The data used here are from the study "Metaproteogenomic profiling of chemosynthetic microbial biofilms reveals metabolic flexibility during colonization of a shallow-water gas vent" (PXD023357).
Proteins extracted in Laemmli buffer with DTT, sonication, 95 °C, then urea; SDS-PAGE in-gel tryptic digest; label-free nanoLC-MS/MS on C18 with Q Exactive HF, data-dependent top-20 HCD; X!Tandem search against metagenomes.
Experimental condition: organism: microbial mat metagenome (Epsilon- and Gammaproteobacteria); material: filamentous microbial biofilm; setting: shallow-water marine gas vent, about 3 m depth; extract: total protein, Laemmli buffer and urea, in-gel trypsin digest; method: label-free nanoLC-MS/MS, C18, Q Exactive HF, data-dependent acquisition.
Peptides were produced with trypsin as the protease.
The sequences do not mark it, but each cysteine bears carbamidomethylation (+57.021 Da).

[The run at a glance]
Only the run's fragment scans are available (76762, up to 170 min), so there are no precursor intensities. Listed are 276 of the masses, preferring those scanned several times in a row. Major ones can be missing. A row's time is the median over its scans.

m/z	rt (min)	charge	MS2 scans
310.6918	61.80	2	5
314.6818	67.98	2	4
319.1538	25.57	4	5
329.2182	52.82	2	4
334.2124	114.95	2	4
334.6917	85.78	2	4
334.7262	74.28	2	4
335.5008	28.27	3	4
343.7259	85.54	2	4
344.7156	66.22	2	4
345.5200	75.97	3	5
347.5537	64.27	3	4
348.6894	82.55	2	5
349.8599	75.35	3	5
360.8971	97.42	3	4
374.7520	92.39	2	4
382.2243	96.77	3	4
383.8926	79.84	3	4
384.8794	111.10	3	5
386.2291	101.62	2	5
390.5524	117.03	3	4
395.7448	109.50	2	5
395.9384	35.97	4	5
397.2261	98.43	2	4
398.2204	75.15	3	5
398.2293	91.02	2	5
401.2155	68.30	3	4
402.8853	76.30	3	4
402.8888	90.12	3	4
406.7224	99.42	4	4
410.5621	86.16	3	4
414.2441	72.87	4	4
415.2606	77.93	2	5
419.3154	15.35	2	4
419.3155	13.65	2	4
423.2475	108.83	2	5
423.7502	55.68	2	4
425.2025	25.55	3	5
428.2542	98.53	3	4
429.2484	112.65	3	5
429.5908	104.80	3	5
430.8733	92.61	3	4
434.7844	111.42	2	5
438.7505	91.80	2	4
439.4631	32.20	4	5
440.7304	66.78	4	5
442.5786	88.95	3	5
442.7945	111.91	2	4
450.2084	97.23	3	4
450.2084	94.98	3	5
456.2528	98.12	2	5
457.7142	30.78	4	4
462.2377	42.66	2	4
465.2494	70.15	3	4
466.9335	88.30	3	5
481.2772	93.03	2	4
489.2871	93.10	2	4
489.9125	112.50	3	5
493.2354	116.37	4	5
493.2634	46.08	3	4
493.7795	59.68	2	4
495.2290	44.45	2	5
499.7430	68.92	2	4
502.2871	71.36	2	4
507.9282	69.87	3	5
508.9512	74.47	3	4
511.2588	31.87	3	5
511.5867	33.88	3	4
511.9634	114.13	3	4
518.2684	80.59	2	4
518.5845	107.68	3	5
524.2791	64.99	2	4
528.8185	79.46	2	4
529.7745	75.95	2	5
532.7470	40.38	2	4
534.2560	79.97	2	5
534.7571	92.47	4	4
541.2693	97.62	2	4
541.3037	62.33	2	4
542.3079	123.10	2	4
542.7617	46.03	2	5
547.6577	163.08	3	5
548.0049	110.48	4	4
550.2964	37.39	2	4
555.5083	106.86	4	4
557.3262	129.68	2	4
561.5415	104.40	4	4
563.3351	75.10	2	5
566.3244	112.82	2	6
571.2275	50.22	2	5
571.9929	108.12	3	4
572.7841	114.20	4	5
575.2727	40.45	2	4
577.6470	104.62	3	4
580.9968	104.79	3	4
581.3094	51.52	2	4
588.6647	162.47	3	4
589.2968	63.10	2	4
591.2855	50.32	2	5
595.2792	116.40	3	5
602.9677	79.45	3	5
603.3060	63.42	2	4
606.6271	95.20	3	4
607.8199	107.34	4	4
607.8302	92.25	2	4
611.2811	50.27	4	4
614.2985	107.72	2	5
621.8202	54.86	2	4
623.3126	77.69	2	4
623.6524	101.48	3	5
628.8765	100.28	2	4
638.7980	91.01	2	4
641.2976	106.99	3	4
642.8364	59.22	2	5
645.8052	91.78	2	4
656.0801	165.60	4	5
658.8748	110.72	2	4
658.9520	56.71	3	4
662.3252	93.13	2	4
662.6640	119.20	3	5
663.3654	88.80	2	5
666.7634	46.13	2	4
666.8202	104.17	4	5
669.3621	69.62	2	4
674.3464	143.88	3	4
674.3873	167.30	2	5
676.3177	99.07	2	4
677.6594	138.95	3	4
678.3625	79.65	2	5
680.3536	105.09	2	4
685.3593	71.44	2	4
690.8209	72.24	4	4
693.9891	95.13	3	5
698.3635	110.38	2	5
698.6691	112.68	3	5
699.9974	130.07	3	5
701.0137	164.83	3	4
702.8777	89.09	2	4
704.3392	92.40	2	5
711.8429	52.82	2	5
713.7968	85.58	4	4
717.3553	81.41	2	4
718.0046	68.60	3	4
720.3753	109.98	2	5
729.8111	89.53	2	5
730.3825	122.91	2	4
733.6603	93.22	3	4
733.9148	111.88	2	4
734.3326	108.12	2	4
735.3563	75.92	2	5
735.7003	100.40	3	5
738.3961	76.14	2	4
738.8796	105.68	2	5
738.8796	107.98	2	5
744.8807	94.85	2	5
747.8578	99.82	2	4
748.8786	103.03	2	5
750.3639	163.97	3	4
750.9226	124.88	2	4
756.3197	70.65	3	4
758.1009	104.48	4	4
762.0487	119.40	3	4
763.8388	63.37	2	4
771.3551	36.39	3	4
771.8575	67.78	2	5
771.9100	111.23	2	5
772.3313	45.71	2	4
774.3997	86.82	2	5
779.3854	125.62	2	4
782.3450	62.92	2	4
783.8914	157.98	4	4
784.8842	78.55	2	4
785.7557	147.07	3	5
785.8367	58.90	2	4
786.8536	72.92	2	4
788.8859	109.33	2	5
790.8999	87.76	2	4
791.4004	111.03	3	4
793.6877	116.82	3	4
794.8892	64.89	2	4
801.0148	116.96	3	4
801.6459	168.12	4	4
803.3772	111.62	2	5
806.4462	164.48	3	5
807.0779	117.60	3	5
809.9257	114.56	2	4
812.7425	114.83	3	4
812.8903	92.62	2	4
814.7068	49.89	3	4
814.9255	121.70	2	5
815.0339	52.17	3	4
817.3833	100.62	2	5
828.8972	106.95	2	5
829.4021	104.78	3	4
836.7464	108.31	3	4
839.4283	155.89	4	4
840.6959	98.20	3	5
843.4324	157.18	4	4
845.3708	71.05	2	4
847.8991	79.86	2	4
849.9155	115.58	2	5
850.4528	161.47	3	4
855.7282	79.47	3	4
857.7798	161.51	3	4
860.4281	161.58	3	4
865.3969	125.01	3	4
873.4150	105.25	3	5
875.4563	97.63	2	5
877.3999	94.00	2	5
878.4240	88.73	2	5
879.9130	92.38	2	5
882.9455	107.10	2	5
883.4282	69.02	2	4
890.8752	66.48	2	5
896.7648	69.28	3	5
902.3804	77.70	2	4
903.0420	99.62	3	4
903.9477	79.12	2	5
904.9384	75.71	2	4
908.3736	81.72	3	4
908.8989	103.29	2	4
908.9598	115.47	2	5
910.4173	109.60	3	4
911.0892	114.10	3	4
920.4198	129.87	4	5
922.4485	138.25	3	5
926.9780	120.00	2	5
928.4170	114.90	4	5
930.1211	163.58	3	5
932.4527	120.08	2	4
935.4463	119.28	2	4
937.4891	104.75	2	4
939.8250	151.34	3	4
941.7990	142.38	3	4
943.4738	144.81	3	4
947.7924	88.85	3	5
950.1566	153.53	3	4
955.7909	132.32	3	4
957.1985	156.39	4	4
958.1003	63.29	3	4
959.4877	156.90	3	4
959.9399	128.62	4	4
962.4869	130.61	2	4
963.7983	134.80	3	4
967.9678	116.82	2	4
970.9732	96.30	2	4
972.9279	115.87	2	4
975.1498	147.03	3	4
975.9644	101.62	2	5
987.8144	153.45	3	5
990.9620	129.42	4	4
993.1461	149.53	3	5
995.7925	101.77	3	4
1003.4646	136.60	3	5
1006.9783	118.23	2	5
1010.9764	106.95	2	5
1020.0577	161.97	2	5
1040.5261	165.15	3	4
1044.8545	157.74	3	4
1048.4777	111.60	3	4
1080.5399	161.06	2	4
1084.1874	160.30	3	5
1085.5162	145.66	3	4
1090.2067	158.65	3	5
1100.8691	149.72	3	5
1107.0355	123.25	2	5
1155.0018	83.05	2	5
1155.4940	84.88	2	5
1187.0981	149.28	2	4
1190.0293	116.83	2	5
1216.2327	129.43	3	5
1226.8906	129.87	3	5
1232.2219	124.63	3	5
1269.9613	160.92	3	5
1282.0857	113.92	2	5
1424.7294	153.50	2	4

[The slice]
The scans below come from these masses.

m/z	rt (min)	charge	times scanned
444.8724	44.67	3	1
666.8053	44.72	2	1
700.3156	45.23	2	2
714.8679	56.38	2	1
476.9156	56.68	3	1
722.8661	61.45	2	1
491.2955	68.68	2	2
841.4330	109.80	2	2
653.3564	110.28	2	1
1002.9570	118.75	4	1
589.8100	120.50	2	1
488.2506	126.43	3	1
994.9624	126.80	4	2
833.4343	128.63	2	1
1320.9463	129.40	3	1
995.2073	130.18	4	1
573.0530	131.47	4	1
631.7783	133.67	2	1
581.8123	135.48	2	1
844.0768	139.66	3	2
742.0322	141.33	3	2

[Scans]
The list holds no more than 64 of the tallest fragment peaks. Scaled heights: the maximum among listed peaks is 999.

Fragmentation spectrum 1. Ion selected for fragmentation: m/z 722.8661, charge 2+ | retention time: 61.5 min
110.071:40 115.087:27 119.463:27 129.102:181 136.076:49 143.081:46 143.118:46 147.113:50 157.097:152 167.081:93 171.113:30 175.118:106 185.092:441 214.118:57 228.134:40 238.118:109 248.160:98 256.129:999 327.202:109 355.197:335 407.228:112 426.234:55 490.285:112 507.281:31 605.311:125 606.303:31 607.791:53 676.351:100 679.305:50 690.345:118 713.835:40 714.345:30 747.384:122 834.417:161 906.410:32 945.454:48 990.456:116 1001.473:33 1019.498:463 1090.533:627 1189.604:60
Explained peaks: 115.087 [a2] | 129.102 [y1-H2O] | 143.081 [b2] | 143.118 [int VA-CO] | 147.113 [y1] | 157.097 [int AP(+15.99)-CO] | 171.113 [int VA] | 185.092 [int AP(+15.99)] | 228.134 [a3] | 238.118 [b3-H2O] | 248.160 [y2] | 256.129 [b3] | 327.202 [a4] | 355.197 [b4] | 426.234 [b5] | 490.285 [y4] | 605.311 [y5] | 676.351 [y6] | 747.384 [y7] | 834.417 [y8] | 945.454 [y9-NH3] | 1019.498 [y10] | 1090.533 [y11] | 1189.604 [y12]
Peptide call: AAP(+15.99)VAGQSAADLETK
Est. probability: 90%

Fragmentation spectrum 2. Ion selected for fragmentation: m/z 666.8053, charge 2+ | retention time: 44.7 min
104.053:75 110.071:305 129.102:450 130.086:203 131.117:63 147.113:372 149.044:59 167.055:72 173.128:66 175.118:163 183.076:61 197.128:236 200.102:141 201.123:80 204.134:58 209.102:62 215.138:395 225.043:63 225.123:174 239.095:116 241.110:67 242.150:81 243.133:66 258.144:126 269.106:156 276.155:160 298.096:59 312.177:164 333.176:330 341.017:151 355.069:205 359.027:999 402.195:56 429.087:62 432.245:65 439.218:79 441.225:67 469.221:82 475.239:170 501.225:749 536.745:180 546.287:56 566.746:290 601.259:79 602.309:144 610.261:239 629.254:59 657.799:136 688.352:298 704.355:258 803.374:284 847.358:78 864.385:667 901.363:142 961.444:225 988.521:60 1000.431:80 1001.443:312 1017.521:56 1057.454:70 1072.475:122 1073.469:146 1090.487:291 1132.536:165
Explained peaks: 104.053 [imm. M] | 110.071 [imm. H] | 129.102 [y1-H2O] | 130.086 [y1-NH3] | 147.113 [y1] | 173.128 [a2] | 201.123 [b2] | 241.110 [int MH-CO] | 258.144 [y2-H2O] | 269.106 [int MH] | 276.155 [y2] | 298.096 [int HC] | 333.176 [y3] | 432.245 [y4] | 441.225 [a4] | 469.221 [b4] | 501.225 [y9++] | 546.287 [y5] | 566.746 [y10++] | 601.259 [y11-H2O++] | 610.261 [y11++] | 629.254 [b5] | 657.799 [p-H2O++] | 704.355 [y7] | 847.358 [y8-NH3] | 864.385 [y8] | 901.363 [b8] | 1000.431 [b9] | 1001.443 [y9] | 1057.454 [b10]
Peptide call: LSMHCSANVGEK
Est. probability: 99%

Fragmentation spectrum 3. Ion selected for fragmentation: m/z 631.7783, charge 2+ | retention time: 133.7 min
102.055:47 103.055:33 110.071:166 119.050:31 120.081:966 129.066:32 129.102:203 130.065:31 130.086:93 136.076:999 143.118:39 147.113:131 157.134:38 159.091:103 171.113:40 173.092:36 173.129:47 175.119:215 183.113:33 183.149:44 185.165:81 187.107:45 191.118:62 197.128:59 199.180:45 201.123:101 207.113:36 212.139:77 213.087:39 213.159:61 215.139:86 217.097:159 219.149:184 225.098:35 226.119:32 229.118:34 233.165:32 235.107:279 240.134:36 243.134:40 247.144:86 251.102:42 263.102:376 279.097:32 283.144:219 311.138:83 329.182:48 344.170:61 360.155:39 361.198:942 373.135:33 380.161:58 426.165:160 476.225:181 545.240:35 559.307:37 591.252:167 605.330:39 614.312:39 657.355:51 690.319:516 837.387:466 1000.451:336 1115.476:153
Explained peaks: 120.081 [imm. F] | 136.076 [imm. Y] | 159.091 [imm. W] | 175.119 [y1] | 219.149 [int FV-CO] | 235.107 [a2] | 247.144 [int FV] | 251.102 [int DY-CO] | 263.102 [b2] | 279.097 [int DY] | 283.144 [int YF-CO] | 311.138 [int YF] | 344.170 [y2-NH3] | 361.198 [y2] | 426.165 [b3] | 476.225 [y3] | 591.252 [y4] | 690.319 [y5] | 837.387 [y6] | 1000.451 [y7] | 1115.476 [y8]
Peptide call: FDYFVDDWR
Est. probability: 99%

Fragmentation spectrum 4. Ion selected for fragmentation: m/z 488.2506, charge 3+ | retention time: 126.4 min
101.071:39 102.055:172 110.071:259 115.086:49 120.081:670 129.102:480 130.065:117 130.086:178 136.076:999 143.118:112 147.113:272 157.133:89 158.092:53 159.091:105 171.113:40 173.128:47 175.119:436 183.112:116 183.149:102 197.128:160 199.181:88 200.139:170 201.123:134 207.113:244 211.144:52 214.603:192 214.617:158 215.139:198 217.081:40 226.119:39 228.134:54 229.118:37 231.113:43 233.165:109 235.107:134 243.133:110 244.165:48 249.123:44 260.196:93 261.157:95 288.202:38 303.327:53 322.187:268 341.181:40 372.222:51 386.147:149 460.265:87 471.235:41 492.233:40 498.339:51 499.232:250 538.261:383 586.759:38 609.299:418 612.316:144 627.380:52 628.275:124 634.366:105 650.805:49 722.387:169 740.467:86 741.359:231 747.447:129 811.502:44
Explained peaks: 101.071 [imm. Q] | 102.055 [imm. E] | 120.081 [imm. F] | 158.092 [y1-NH3] | 175.119 [y1] | 183.149 [a2] | 211.144 [b2] | 226.119 [y3++] | 322.187 [y2] | 386.147 [int PCQ] | 471.235 [a4] | 499.232 [b4] | 538.261 [y4] | 609.299 [y5] | 612.316 [b5] | 628.275 [int PCQIE] | 722.387 [y6] | 741.359 [b6]
Peptide call: IPCQIEIASEFR
Est. probability: 99%

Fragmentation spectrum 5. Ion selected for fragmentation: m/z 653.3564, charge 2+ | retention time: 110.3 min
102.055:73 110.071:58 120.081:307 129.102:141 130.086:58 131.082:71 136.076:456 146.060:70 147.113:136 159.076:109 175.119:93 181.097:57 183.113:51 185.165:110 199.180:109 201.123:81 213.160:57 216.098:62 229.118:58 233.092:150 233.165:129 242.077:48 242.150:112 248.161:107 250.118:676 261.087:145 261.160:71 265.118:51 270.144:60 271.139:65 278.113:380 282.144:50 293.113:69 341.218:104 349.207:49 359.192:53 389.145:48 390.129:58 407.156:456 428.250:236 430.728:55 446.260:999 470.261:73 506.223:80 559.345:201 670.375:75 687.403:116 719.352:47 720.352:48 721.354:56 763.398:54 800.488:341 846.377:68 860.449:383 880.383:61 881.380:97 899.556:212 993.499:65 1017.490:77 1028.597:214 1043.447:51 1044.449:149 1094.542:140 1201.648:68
Explained peaks: 102.055 [imm. E] | 129.102 [y1-H2O] | 130.086 [y1-NH3] | 136.076 [imm. Y] | 147.113 [y1] | 185.165 [int VL-CO] | 201.123 [int EV-CO] | 213.160 [int VL] | 229.118 [int EV] | 242.150 [int LQ] | 248.161 [y2] | 250.118 [a2] | 261.087 [b2-NH3] | 265.118 [int YE-CO] | 278.113 [b2] | 293.113 [int YE] | 341.218 [int VLQ] | 349.207 [y3] | 389.145 [b3-H2O] | 390.129 [b3-NH3] | 407.156 [b3] | 428.250 [y4-H2O] | 446.260 [y4] | 470.261 [int EVLQ] | 506.223 [b4] | 559.345 [y5] | 670.375 [y6-NH3] | 687.403 [y6] | 800.488 [y7] | 860.449 [b7] | 899.556 [y8] | 1028.597 [y9]
Peptide call: NYEVLQIPTTK
Est. probability: 99%

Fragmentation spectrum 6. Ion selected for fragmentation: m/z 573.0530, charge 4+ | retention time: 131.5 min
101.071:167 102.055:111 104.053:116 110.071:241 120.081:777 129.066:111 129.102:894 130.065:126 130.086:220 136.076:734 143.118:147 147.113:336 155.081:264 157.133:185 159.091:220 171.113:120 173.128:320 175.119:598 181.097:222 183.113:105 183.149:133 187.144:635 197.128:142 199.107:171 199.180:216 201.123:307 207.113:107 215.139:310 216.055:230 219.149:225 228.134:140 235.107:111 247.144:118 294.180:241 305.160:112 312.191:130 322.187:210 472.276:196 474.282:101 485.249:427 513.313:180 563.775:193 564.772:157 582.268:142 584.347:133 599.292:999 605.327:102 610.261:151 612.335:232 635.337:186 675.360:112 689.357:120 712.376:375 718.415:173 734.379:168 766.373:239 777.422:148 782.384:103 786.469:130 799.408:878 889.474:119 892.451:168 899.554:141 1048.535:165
Explained peaks: 104.053 [imm. M] | 120.081 [imm. F] | 136.076 [imm. Y] | 171.113 [int PT-CO] | 173.128 [int IS-CO] | 175.119 [y1] | 181.097 [int PT-H2O] | 183.113 [int IS-H2O] | 187.144 [a2] | 197.128 [b2-H2O] | 199.107 [int PT] | 201.123 [int IS] | 215.139 [b2] | 228.134 [int LN] | 294.180 [int PTI-H2O] | 305.160 [y2-NH3] | 312.191 [int PTI] | 322.187 [y2] | 472.276 [b4] | 485.249 [y3] | 582.268 [y4-NH3] | 599.292 [y4] | 635.337 [b5] | 689.357 [b12++] | 712.376 [y5] | 766.373 [b6] | 782.384 [y6-NH3] | 799.408 [y6]
Peptide call: TLKD(+14.02)YMDGKPTIISLNYFR
Est. probability: 70%
Alternatives: TLK(+14.02)DYMDGKPTIISLNYFR - 15%
These differ only in where the modification sits.

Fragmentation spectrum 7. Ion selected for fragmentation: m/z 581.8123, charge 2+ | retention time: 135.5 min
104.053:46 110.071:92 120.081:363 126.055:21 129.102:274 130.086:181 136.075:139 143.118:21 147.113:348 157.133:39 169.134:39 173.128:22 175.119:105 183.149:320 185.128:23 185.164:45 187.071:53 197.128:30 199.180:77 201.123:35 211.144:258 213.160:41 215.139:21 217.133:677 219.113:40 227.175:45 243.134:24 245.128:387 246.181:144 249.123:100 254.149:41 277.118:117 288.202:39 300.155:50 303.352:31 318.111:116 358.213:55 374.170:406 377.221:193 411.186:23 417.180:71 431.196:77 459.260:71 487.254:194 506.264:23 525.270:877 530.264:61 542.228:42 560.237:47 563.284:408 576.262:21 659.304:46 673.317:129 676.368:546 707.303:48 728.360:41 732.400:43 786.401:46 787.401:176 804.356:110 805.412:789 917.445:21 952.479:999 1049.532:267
Explained peaks: 104.053 [imm. M] | 120.081 [imm. F] | 129.102 [y1-H2O] | 130.086 [y1-NH3] | 147.113 [y1] | 183.149 [a2] | 187.071 [int GE] | 211.144 [b2] | 215.139 [int EI-CO] | 217.133 [int PF-CO] | 243.134 [int EI] | 245.128 [int PF] | 246.181 [y2] | 249.123 [int FE-CO] | 277.118 [int FE] | 300.155 [int EIG] | 318.111 [int GEM] | 358.213 [b3] | 374.170 [int PFE] | 377.221 [y3] | 417.180 [int GEMV] | 431.196 [int IGEM] | 459.260 [a4] | 487.254 [b4] | 506.264 [y4] | 525.270 [y9++] | 563.284 [y5] | 673.317 [int PFEIGE] | 676.368 [y6] | 786.401 [b7] | 787.401 [y7-H2O] | 805.412 [y7] | 917.445 [b8] | 952.479 [y8] | 1049.532 [y9]
Peptide call: LPFEIGEMVK
Est. probability: 99%

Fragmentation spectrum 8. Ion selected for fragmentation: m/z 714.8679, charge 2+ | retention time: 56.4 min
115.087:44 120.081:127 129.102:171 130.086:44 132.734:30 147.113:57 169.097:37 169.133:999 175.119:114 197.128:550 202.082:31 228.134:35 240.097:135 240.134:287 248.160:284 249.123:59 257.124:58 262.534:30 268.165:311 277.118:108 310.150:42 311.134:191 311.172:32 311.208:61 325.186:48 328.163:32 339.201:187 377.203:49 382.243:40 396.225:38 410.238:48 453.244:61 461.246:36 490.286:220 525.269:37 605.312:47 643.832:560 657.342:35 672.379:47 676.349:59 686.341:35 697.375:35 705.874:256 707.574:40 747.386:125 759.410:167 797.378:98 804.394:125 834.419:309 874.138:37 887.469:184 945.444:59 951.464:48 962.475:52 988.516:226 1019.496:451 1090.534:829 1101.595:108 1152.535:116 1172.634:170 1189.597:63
Compared with scan 1, this peptide measures about 16.00 Da lighter. The peaks in common include scan 1's y4, y5, y6, y7, y8, y10, y11 and y12. Shifted by that mass: scan 1's b3 to 240.134, b4 to 339.201, b5 to 410.238.
Explained peaks: 115.087 [a2] | 129.102 [y1-H2O] | 130.086 [y1-NH3] | 147.113 [y1] | 169.097 [int AP] | 169.133 [int PV-CO] | 197.128 [int PV] | 228.134 [int VAG] | 240.134 [b3] | 248.160 [y2] | 257.124 [int AGQ] | 268.165 [int APV] | 311.208 [a4] | 325.186 [int PVAG] | 339.201 [b4] | 377.203 [y3] | 382.243 [a5] | 410.238 [b5] | 453.244 [int PVAGQ] | 490.286 [y4] | 605.312 [y5] | 643.832 [y13++] | 676.349 [y6] | 747.386 [y7] | 834.419 [y8] | 945.444 [y9-NH3] | 962.475 [y9] | 1019.496 [y10] | 1090.534 [y11] | 1189.597 [y12]
Peptide call: AAPVAGQSAADLETK
Est. probability: 99%
Likely interfering peptide: FESNFNTQATNR (2+), giving 175.119 [y1] | 277.118 [b2] | 461.246 [y4] | 804.394 [y7] | 951.464 [y8] | 1152.535 [y10]

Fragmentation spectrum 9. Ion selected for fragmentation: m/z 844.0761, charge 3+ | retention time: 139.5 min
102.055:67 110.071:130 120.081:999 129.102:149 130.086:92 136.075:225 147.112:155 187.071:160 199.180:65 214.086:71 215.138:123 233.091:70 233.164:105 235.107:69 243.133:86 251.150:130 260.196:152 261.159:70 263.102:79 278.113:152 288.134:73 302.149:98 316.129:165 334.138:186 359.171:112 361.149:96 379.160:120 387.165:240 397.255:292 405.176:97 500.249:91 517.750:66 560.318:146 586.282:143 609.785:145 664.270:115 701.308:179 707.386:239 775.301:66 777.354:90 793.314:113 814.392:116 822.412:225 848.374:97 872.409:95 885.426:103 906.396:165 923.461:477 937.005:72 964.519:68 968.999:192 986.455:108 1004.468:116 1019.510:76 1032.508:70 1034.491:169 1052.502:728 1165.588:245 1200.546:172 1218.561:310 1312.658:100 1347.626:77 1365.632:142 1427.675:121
Explained peaks: 102.055 [a1] | 110.071 [imm. H] | 120.081 [imm. F] | 129.102 [y1-H2O] | 130.086 [y1-NH3] | 136.075 [imm. Y] | 147.112 [y1] | 187.071 [b2] | 215.138 [int IE-CO] | 233.164 [int FI-CO] | 235.107 [int DF-CO] | 243.133 [int IE] | 251.150 [int HI] | 260.196 [y2] | 261.159 [int FI] | 263.102 [int DF] | 316.129 [b3-H2O] | 334.138 [b3] | 387.165 [b4-H2O] | 397.255 [y3] | 405.176 [b4] | 500.249 [b5-H2O] | 517.750 [y8-H2O++] | 560.318 [y4] | 609.785 [b11++] | 707.386 [y5] | 822.412 [y6] | 872.409 [b8-H2O] | 885.426 [y14++] | 923.461 [y7] | 986.455 [b9-H2O] | 1004.468 [b9] | 1034.491 [y8-H2O] | 1052.502 [y8] | 1165.588 [y9] | 1200.546 [b11-H2O] | 1218.561 [b11] | 1312.658 [y10] | 1347.626 [b12-H2O] | 1365.632 [b12] | 1427.675 [y11]
Peptide call: EGFALDKENVDFIETDFYHIK
Est. probability: 99%

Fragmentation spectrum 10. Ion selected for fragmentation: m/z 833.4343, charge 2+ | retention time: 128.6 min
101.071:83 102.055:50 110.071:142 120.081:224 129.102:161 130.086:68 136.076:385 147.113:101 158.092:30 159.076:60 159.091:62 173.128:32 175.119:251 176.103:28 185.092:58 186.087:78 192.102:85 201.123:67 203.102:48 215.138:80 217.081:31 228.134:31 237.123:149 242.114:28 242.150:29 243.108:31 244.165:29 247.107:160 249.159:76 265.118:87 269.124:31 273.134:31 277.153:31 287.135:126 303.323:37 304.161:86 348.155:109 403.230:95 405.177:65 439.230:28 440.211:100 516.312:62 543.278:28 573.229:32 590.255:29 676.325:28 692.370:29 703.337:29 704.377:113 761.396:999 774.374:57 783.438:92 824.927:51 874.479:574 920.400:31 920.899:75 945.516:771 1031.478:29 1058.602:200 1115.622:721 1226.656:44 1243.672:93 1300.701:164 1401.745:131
Explained peaks: 101.071 [imm. Q] | 102.055 [imm. E] | 136.076 [imm. Y] | 158.092 [y1-NH3] | 159.076 [int TG] | 175.119 [y1] | 185.092 [int TT-H2O] | 186.087 [int GQ] | 203.102 [int TT] | 228.134 [int IGG] | 237.123 [a2] | 242.150 [int GLA] | 243.108 [int GQG] | 247.107 [b2-H2O] | 265.118 [b2] | 287.135 [y2-NH3] | 304.161 [y2] | 348.155 [b3-H2O] | 403.230 [y3] | 405.177 [b4-H2O] | 516.312 [y4] | 590.255 [b6-H2O] | 692.370 [y14-H2O++] | 703.337 [b7-H2O] | 704.377 [y6] | 761.396 [y7] | 774.374 [b8-H2O] | 824.927 [p-NH3++] | 874.479 [y8] | 945.516 [y9] | 1058.602 [y10] | 1115.622 [y11] | 1226.656 [y12-NH3] | 1243.672 [y12] | 1300.701 [y13] | 1401.745 [y14]
Peptide call: YTTGQGLAIGGMIVER
Est. probability: 99%

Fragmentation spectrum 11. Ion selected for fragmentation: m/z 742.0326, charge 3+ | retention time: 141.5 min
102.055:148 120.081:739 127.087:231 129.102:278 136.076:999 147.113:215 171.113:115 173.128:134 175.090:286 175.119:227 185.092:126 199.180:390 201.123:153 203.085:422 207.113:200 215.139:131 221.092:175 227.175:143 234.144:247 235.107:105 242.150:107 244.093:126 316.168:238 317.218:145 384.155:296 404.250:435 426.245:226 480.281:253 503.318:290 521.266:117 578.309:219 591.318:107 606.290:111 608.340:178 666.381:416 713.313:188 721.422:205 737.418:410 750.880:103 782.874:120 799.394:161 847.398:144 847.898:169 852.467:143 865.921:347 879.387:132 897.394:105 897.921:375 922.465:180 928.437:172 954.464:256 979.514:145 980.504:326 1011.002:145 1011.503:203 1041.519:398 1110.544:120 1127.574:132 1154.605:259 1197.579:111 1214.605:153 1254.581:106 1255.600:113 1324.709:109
Explained peaks: 102.055 [imm. E] | 175.090 [a2] | 175.119 [y1] | 203.085 [b2] | 316.168 [b3] | 750.880 [y13-CH4SO++] | 782.874 [y13++] | 847.398 [y14++] | 847.898 [y14++ M+1] | 865.921 [y15-CH4SO++] | 897.921 [y15++] | 922.465 [y16-CH4SO++] | 954.464 [y16++] | 1011.002 [y17++] | 1011.503 [y17++ M+1]
Peptide call: AMLLTEM(+15.99)VDEEVAMREIAR via the M+1 peak
Est. probability: 55%
Alternatives: AMLLTEMVDEEVAM(+15.99)REIAR via the M+1 peak - 35%
These differ only in where the modification sits.

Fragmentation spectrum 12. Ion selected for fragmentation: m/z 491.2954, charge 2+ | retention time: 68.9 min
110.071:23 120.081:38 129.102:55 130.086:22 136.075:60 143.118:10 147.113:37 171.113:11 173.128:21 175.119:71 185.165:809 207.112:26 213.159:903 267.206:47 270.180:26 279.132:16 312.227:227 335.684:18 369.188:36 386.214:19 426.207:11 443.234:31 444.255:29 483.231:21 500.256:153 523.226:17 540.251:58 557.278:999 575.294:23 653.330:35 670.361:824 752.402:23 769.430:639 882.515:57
Explained peaks: 143.118 [int IG-CO] | 171.113 [int IG] | 175.119 [y1] | 185.165 [a2] | 213.159 [b2] | 270.180 [int VIG] | 312.227 [b3] | 335.684 [y7++] | 369.188 [y3-NH3] | 386.214 [y3] | 426.207 [y4-NH3] | 443.234 [y4] | 483.231 [y5-NH3] | 500.256 [y5] | 540.251 [y6-NH3] | 557.278 [y6] | 653.330 [y7-NH3] | 670.361 [y7] | 752.402 [y8-NH3] | 769.430 [y8] | 882.515 [y9]
Peptide call: VLVIGGGPNR
Est. probability: 99%

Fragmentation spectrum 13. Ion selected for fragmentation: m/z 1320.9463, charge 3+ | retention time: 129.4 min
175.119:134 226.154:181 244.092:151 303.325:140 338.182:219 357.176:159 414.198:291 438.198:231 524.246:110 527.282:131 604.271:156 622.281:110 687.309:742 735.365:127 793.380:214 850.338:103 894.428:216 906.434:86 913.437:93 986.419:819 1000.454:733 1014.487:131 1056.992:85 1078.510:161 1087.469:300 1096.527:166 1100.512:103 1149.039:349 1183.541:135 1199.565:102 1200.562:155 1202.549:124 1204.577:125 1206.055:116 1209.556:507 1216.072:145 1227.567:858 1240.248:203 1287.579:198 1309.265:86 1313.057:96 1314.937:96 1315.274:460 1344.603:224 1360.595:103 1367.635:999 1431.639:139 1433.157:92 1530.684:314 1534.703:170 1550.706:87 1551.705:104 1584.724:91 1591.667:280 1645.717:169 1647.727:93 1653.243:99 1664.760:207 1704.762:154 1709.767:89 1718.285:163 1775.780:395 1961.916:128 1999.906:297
Explained peaks: 175.119 [y1] | 226.154 [int PK] | 244.092 [b2] | 338.182 [y2] | 357.176 [b3] | 414.198 [b4] | 438.198 [int PPEN] | 524.246 [y4] | 527.282 [b5] | 622.281 [int PPENPS] | 687.309 [y5] | 793.380 [b7] | 894.428 [b8] | 986.419 [y8] | 1000.454 [y17++] | 1056.992 [y18++] | 1078.510 [b10-H2O] | 1087.469 [y9] | 1096.527 [b10] | 1100.512 [y19++] | 1149.039 [y20++] | 1199.565 [a11] | 1200.562 [y10] | 1206.055 [y21++] | 1209.556 [b11-H2O] | 1216.072 [b22++] | 1227.567 [b11] | 1287.579 [y11] | 1314.937 [p-H2O+++] | 1315.274 [p-NH3+++] | 1344.603 [y12] | 1367.635 [y24++] | 1433.157 [y25++] | 1530.684 [y13] | 1550.706 [b14] | 1551.705 [b14 M+1] | 1584.724 [y28++] | 1645.717 [y14] | 1647.727 [b15-NH3] | 1653.243 [y29++] | 1664.760 [b15] | 1961.916 [b18] | 1999.906 [y17]
Peptide call: NELGIEHTTTMPPENPSLPKEDWGSLTPSDYGEYR
Est. probability: 99%

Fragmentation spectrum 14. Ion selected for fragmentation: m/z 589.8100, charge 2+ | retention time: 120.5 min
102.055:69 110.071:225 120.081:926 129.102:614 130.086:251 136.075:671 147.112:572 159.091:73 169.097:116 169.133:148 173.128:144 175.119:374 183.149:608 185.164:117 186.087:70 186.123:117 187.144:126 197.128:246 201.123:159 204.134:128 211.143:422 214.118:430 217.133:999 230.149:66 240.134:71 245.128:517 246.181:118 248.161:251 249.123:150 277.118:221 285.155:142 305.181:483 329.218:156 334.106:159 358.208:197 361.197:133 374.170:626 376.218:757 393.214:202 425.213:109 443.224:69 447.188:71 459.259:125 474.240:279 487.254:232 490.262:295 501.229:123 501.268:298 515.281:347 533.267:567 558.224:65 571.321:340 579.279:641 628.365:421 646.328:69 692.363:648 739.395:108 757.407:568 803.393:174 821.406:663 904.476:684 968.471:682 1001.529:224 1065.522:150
Against scan 7, the neutral mass is about 16.00 Da heavier. The peaks in common include scan 7's b2, b3, b4, y1 and y2. Moved by the same mass: that scan's y3 to 393.214, y5 to 579.279, y6 to 692.363, y7 to 821.406, y8 to 968.471.
Explained peaks: 102.055 [imm. E] | 120.081 [imm. F] | 129.102 [y1-H2O] | 130.086 [y1-NH3] | 147.112 [y1] | 183.149 [a2] | 211.143 [b2] | 246.181 [y2] | 329.218 [y3-CH4SO] | 334.106 [int GEM(+15.99)] | 358.208 [b3] | 374.170 [int PFE] | 393.214 [y3] | 447.188 [int IGEM(+15.99)] | 459.259 [a4] | 487.254 [b4] | 501.268 [y9-CH4SO++] | 515.281 [y5-CH4SO] | 533.267 [y9++] | 579.279 [y5] | 628.365 [y6-CH4SO] | 692.363 [y6] | 757.407 [y7-CH4SO] | 803.393 [y7-H2O] | 821.406 [y7] | 904.476 [y8-CH4SO] | 968.471 [y8] | 1001.529 [y9-CH4SO] | 1065.522 [y9]
Peptide call: LPFEIGEM(+15.99)VK
Est. probability: 99%

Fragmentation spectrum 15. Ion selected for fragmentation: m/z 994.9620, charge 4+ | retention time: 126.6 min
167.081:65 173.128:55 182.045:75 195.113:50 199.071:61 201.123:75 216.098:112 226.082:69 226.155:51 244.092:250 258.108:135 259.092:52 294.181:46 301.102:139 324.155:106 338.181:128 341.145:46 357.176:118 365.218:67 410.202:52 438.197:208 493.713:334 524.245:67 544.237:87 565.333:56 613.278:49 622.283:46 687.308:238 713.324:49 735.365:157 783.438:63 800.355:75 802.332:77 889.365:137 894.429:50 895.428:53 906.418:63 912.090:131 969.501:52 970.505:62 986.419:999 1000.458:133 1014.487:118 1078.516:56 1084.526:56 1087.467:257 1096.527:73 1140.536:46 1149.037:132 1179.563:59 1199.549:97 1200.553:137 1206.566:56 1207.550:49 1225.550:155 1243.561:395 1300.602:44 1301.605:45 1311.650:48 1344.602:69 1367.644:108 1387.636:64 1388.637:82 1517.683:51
Relative to scan 13, the neutral mass is about 16.00 Da heavier. Shared peaks include that scan's y5, y8, y9, y10, y12, y17++, y20++ and y24++. Shifted by that mass: that scan's b11 to 1243.561.
Explained peaks: 173.128 [int SL-CO] | 195.113 [int PP] | 201.123 [int SL] | 216.098 [a2] | 226.082 [b2-H2O] | 226.155 [int PK] | 244.092 [b2] | 324.155 [int PPE] | 338.181 [y2] | 341.145 [int PEN] | 357.176 [b3] | 438.197 [int PPEN] | 493.713 [y8++] | 524.245 [y4] | 544.237 [y9++] | 613.278 [b11-H2O++] | 622.283 [b11++] | 687.308 [y5] | 713.324 [int PKEDWG] | 802.332 [y6] | 889.365 [y7] | 894.429 [b8] | 895.428 [b8 M+1] | 912.090 [y24+++] | 986.419 [y8] | 1000.458 [y17++] | 1078.516 [b10-H2O] | 1087.467 [y9] | 1096.527 [b10] | 1149.037 [y20++] | 1179.563 [b11-CH4SO] | 1200.553 [y10] | 1207.550 [y32+++] | 1225.550 [b11-H2O] | 1243.561 [b11] | 1344.602 [y12] | 1367.644 [y24++]
Peptide call: NELGIEHTTTM(+15.99)PPENPSLPKEDWGSLTPSDYGEYR
Est. probability: 90%

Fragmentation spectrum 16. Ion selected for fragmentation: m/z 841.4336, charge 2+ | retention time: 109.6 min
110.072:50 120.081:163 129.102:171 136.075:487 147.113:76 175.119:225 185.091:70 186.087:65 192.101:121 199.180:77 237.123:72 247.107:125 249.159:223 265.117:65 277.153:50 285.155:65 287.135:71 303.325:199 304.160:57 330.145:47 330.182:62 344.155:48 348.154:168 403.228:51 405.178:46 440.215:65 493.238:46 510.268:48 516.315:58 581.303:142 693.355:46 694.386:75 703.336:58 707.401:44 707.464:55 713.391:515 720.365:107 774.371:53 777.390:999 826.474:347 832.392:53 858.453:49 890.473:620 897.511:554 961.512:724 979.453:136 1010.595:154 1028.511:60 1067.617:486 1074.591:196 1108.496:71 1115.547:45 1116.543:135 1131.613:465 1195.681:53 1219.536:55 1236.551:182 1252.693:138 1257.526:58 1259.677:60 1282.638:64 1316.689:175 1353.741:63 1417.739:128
Relative to scan 10, this peptide measures about 16.00 Da heavier. Shared peaks include that scan's b2, y1, y2, y3 and y4. Shifted by that mass: that scan's y6 to 720.365, y7 to 777.390, y8 to 890.473, y9 to 961.512, y10 to 1074.591.
Explained peaks: 136.075 [imm. Y] | 175.119 [y1] | 186.087 [int GQ] | 237.123 [a2] | 247.107 [b2-H2O] | 265.117 [b2] | 287.135 [y2-NH3] | 304.160 [y2] | 344.155 [int TGQG] | 348.154 [b3-H2O] | 403.228 [y3] | 405.178 [b4-H2O] | 516.315 [y4] | 703.336 [b7-H2O] | 713.391 [y7-CH4SO] | 720.365 [y6] | 774.371 [b8-H2O] | 777.390 [y7] | 826.474 [y8-CH4SO] | 890.473 [y8] | 897.511 [y9-CH4SO] | 961.512 [y9] | 1010.595 [y10-CH4SO] | 1067.617 [y11-CH4SO] | 1074.591 [y10] | 1131.613 [y11] | 1195.681 [y12-CH4SO] | 1252.693 [y13-CH4SO] | 1259.677 [y12] | 1316.689 [y13] | 1353.741 [y14-CH4SO] | 1417.739 [y14]
Peptide call: YTTGQGLAIGGM(+15.99)IVER
Est. probability: 99%

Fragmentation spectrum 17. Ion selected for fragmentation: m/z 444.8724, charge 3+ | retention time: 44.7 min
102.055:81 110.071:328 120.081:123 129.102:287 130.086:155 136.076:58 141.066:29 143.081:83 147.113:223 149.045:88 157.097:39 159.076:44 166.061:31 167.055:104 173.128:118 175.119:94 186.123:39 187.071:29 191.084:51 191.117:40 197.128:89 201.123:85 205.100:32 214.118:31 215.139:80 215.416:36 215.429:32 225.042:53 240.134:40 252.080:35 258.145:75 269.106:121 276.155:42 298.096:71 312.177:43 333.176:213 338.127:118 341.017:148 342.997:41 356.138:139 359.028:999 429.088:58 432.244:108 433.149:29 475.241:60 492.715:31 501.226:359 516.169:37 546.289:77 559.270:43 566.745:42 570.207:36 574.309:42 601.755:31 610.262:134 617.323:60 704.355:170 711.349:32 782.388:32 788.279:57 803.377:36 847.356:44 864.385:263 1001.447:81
Same neutral mass as scan 2, at another charge and at about the same time. The peaks in common include that scan's y4, y5, y7, y8, y9, y9++, y10++ and y11++.
Explained peaks: 102.055 [imm. E] | 110.071 [imm. H] | 129.102 [y1-H2O] | 130.086 [y1-NH3] | 141.066 [int SA-H2O] | 147.113 [y1] | 157.097 [int VG] | 159.076 [int SA] | 173.128 [a2] | 186.123 [int NV-CO] | 187.071 [int GE] | 201.123 [b2] | 214.118 [int NV] | 258.145 [y2-H2O] | 269.106 [int MH] | 276.155 [y2] | 298.096 [int HC] | 333.176 [y3] | 338.127 [int SMH-H2O] | 356.138 [int SMH] | 432.244 [y4] | 433.149 [int CSAN] | 492.715 [y9-NH3++] | 501.226 [y9++] | 516.169 [int SMHC] | 546.289 [y5] | 566.745 [y10++] | 610.262 [y11++] | 617.323 [y6] | 704.355 [y7] | 847.356 [y8-NH3] | 864.385 [y8] | 1001.447 [y9]
Peptide call: LSMHCSANVGEK
Est. probability: 99%

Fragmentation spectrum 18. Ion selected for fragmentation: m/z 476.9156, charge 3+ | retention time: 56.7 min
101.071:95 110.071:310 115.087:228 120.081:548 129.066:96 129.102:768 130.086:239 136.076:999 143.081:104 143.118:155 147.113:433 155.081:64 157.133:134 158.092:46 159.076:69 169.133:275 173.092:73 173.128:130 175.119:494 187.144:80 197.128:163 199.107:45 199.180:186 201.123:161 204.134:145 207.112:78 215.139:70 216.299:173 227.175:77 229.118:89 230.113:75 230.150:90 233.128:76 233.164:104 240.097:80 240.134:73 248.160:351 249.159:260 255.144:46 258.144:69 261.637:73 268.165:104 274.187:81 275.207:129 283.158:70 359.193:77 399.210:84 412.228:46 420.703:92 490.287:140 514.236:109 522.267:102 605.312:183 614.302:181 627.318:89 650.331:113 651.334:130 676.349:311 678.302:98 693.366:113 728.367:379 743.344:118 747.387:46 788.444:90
Same neutral mass as scan 8, in a different charge state and at about the same time. Shared peaks include that scan's b3, y1, y2, y4, y5, y6 and y7.
Explained peaks: 101.071 [imm. Q] | 115.087 [a2] | 129.102 [y1-H2O] | 130.086 [y1-NH3] | 143.081 [b2] | 147.113 [y1] | 230.113 [int SAA] | 230.150 [y2-H2O] | 240.134 [b3] | 248.160 [y2] | 268.165 [int APV] | 359.193 [y3-H2O] | 490.287 [y4] | 605.312 [y5] | 676.349 [y6] | 747.387 [y7]
Peptide call: AAPVAGQSAADLETK
Est. probability: 99%

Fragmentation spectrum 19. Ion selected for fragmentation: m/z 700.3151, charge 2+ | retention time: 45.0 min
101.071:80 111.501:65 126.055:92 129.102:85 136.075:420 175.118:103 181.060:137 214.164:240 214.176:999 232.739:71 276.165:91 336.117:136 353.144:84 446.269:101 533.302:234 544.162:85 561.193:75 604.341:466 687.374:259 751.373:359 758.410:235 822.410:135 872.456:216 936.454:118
Explained peaks: 101.071 [imm. Q] | 136.075 [imm. Y] | 175.118 [y1] | 276.165 [y2] | 336.117 [b3] | 446.269 [y4] | 533.302 [y5] | 561.193 [b5-NH3] | 604.341 [y6] | 687.374 [y7-CH4SO] | 751.373 [y7] | 758.410 [y8-CH4SO] | 822.410 [y8] | 872.456 [y9-CH4SO] | 936.454 [y9]
Peptide call: YGDQNAM(+15.99)ASGITR
Est. probability: 85%
Alternatives: YGDQNAM(+15.99)ASGLTR - 10%
Mass alone cannot separate the I and L versions.

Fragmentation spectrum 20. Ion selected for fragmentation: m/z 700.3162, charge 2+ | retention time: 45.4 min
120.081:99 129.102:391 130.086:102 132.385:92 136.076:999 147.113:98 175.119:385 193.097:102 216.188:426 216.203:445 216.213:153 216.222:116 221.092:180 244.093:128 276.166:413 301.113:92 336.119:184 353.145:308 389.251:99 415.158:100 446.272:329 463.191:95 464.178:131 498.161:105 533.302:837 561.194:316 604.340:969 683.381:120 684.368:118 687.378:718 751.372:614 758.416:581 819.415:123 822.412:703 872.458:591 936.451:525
The same precursor as scan 19 and at about the same time. Recurring here: scan 19's y1, y2, y4, y5, y6, y7, y8 and y9.
Explained peaks: 136.076 [imm. Y] | 175.119 [y1] | 193.097 [a2] | 221.092 [b2] | 244.093 [int DQ] | 276.166 [y2] | 301.113 [int GDQ] | 336.119 [b3] | 389.251 [y3] | 415.158 [int GDQN] | 446.272 [y4] | 464.178 [b4] | 533.302 [y5] | 561.194 [b5-NH3] | 604.340 [y6] | 687.378 [y7-CH4SO] | 751.372 [y7] | 758.416 [y8-CH4SO] | 822.412 [y8] | 872.458 [y9-CH4SO] | 936.451 [y9]
Peptide call: YGDQNAM(+15.99)ASGITR
Est. probability: 85%
Alternatives: YGDQNAM(+15.99)ASGLTR - 10%
Mass alone cannot separate the I and L versions.

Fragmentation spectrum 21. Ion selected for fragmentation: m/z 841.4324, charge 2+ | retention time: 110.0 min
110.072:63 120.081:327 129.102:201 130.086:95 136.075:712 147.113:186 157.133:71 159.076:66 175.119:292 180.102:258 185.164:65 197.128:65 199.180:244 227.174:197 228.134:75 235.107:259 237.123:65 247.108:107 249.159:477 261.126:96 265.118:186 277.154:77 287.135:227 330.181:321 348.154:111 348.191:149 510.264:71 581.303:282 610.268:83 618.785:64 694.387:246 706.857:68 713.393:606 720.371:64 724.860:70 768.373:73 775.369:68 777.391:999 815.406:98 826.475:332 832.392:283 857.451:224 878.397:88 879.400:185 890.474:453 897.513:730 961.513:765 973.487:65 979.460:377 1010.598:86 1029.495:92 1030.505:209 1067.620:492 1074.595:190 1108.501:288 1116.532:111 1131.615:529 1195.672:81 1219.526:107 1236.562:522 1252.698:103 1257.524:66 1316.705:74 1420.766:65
Same precursor as scan 16 and at about the same time. The peaks in common include scan 16's y1, y6, y7, y8, y9, y10, y11 and y13.
Explained peaks: 136.075 [imm. Y] | 175.119 [y1] | 228.134 [int IGG] | 237.123 [a2] | 247.108 [b2-H2O] | 265.118 [b2] | 287.135 [y2-NH3] | 348.154 [b3-H2O] | 713.393 [y7-CH4SO] | 720.371 [y6] | 775.369 [b8-NH3] | 777.391 [y7] | 826.475 [y8-CH4SO] | 890.474 [y8] | 897.513 [y9-CH4SO] | 961.513 [y9] | 1010.598 [y10-CH4SO] | 1067.620 [y11-CH4SO] | 1074.595 [y10] | 1131.615 [y11] | 1195.672 [y12-CH4SO] | 1252.698 [y13-CH4SO] | 1316.705 [y13]
Peptide call: YTTGQGLAIGGM(+15.99)IVER
Est. probability: 99%

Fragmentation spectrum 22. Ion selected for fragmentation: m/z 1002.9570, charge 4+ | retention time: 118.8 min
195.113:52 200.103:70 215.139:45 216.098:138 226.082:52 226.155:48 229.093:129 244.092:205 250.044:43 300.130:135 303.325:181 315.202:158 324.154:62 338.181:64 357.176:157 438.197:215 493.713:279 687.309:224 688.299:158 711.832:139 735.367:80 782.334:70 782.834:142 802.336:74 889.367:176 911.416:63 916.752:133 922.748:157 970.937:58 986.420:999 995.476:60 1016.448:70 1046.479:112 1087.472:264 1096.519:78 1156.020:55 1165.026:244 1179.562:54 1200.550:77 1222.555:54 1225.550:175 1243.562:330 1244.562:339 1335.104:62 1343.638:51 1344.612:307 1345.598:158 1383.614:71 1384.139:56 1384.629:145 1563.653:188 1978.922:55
Explained peaks: 195.113 [int PP] | 215.139 [int LT] | 216.098 [a2] | 226.082 [b2-H2O] | 226.155 [int PK] | 244.092 [b2] | 324.154 [int PPE] | 338.181 [y2] | 357.176 [b3] | 438.197 [int PPEN] | 493.713 [y8++] | 687.309 [y5] | 802.336 [y6] | 889.367 [y7] | 922.748 [y24+++] | 986.420 [y8] | 995.476 [b9] | 1016.448 [y17++] | 1087.472 [y9] | 1096.519 [b10] | 1156.020 [y20-H2O++] | 1165.026 [y20++] | 1179.562 [b11-CH4SO] | 1200.550 [y10] | 1225.550 [b11-H2O] | 1243.562 [b11] | 1244.562 [b11 M+1] | 1335.104 [y23++] | 1344.612 [y12]
Peptide call: NELGIEHTTTM(+15.99)PPENPSLPKEDW(+31.99)GSLTPSDYGEYR
Est. probability: 35%

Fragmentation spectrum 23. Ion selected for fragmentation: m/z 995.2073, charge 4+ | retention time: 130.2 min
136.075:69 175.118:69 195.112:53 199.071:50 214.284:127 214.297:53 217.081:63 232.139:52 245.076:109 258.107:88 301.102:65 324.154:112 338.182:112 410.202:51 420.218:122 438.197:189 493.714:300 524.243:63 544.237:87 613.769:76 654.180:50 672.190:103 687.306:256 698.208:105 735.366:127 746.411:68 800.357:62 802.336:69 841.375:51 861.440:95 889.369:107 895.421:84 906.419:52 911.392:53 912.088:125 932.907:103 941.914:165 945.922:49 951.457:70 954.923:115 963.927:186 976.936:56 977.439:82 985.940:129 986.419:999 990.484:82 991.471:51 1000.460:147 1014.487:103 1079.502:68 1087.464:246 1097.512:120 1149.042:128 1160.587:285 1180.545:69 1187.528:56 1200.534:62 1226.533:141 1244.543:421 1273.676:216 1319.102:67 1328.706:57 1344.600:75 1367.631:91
Compared with scan 15, this peptide measures about 0.98 Da heavier. Recurring here: scan 15's y9, y9++, y10, y12, y17++, y20++, y24++ and y24+++. Shifted by that mass: scan 15's b2 to 245.076, b8 to 895.421, b10 to 1097.512, b11 to 1244.543.
Explained peaks: 136.075 [imm. Y] | 175.118 [y1] | 195.112 [int PP] | 217.081 [a2] | 245.076 [b2] | 324.154 [int PPE] | 338.182 [y2] | 438.197 [int PPEN] | 493.714 [y8++] | 524.243 [y4] | 544.237 [y9++] | 613.769 [b11-H2O++] | 687.306 [y5] | 735.366 [b20+++] | 802.336 [y6] | 841.375 [b15++] | 889.369 [y7] | 895.421 [b8] | 912.088 [y24+++] | 986.419 [y8] | 1000.460 [y17++] | 1079.502 [b10-H2O] | 1087.464 [y9] | 1097.512 [b10] | 1149.042 [y20++] | 1180.545 [b11-CH4SO] | 1200.534 [y10] | 1226.533 [b11-H2O] | 1244.543 [b11] | 1319.102 [y23++] | 1344.600 [y12] | 1367.631 [y24++]
Peptide call: N(+0.98)ELGIEHTTTM(+15.99)PPENPSLPKEDWGSLTPSDYGEYR
Est. probability: 98%

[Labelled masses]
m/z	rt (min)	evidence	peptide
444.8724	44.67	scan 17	LSMHCSANVGEK
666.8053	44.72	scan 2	LSMHCSANVGEK
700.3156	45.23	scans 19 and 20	YGDQNAM(+15.99)ASGITR
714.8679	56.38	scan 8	AAPVAGQSAADLETK
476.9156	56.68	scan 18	AAPVAGQSAADLETK
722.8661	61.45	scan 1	AAP(+15.99)VAGQSAADLETK
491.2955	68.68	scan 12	VLVIGGGPNR
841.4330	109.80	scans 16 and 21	YTTGQGLAIGGM(+15.99)IVER
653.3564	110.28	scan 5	NYEVLQIPTTK
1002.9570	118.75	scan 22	NELGIEHTTTM(+15.99)PPENPSLPKEDW(+31.99)GSLTPSDYGEYR (only a guess)
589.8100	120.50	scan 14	LPFEIGEM(+15.99)VK
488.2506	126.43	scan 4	IPCQIEIASEFR
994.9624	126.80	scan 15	NELGIEHTTTM(+15.99)PPENPSLPKEDWGSLTPSDYGEYR
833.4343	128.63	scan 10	YTTGQGLAIGGMIVER
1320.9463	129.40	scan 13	NELGIEHTTTMPPENPSLPKEDWGSLTPSDYGEYR
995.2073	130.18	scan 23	N(+0.98)ELGIEHTTTM(+15.99)PPENPSLPKEDWGSLTPSDYGEYR
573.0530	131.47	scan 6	TLKD(+14.02)YMDGKPTIISLNYFR (site uncertain)
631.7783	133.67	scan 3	FDYFVDDWR
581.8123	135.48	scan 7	LPFEIGEMVK
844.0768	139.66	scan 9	EGFALDKENVDFIETDFYHIK
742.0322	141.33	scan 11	AMLLTEM(+15.99)VDEEVAMREIAR via the M+1 peak (site uncertain)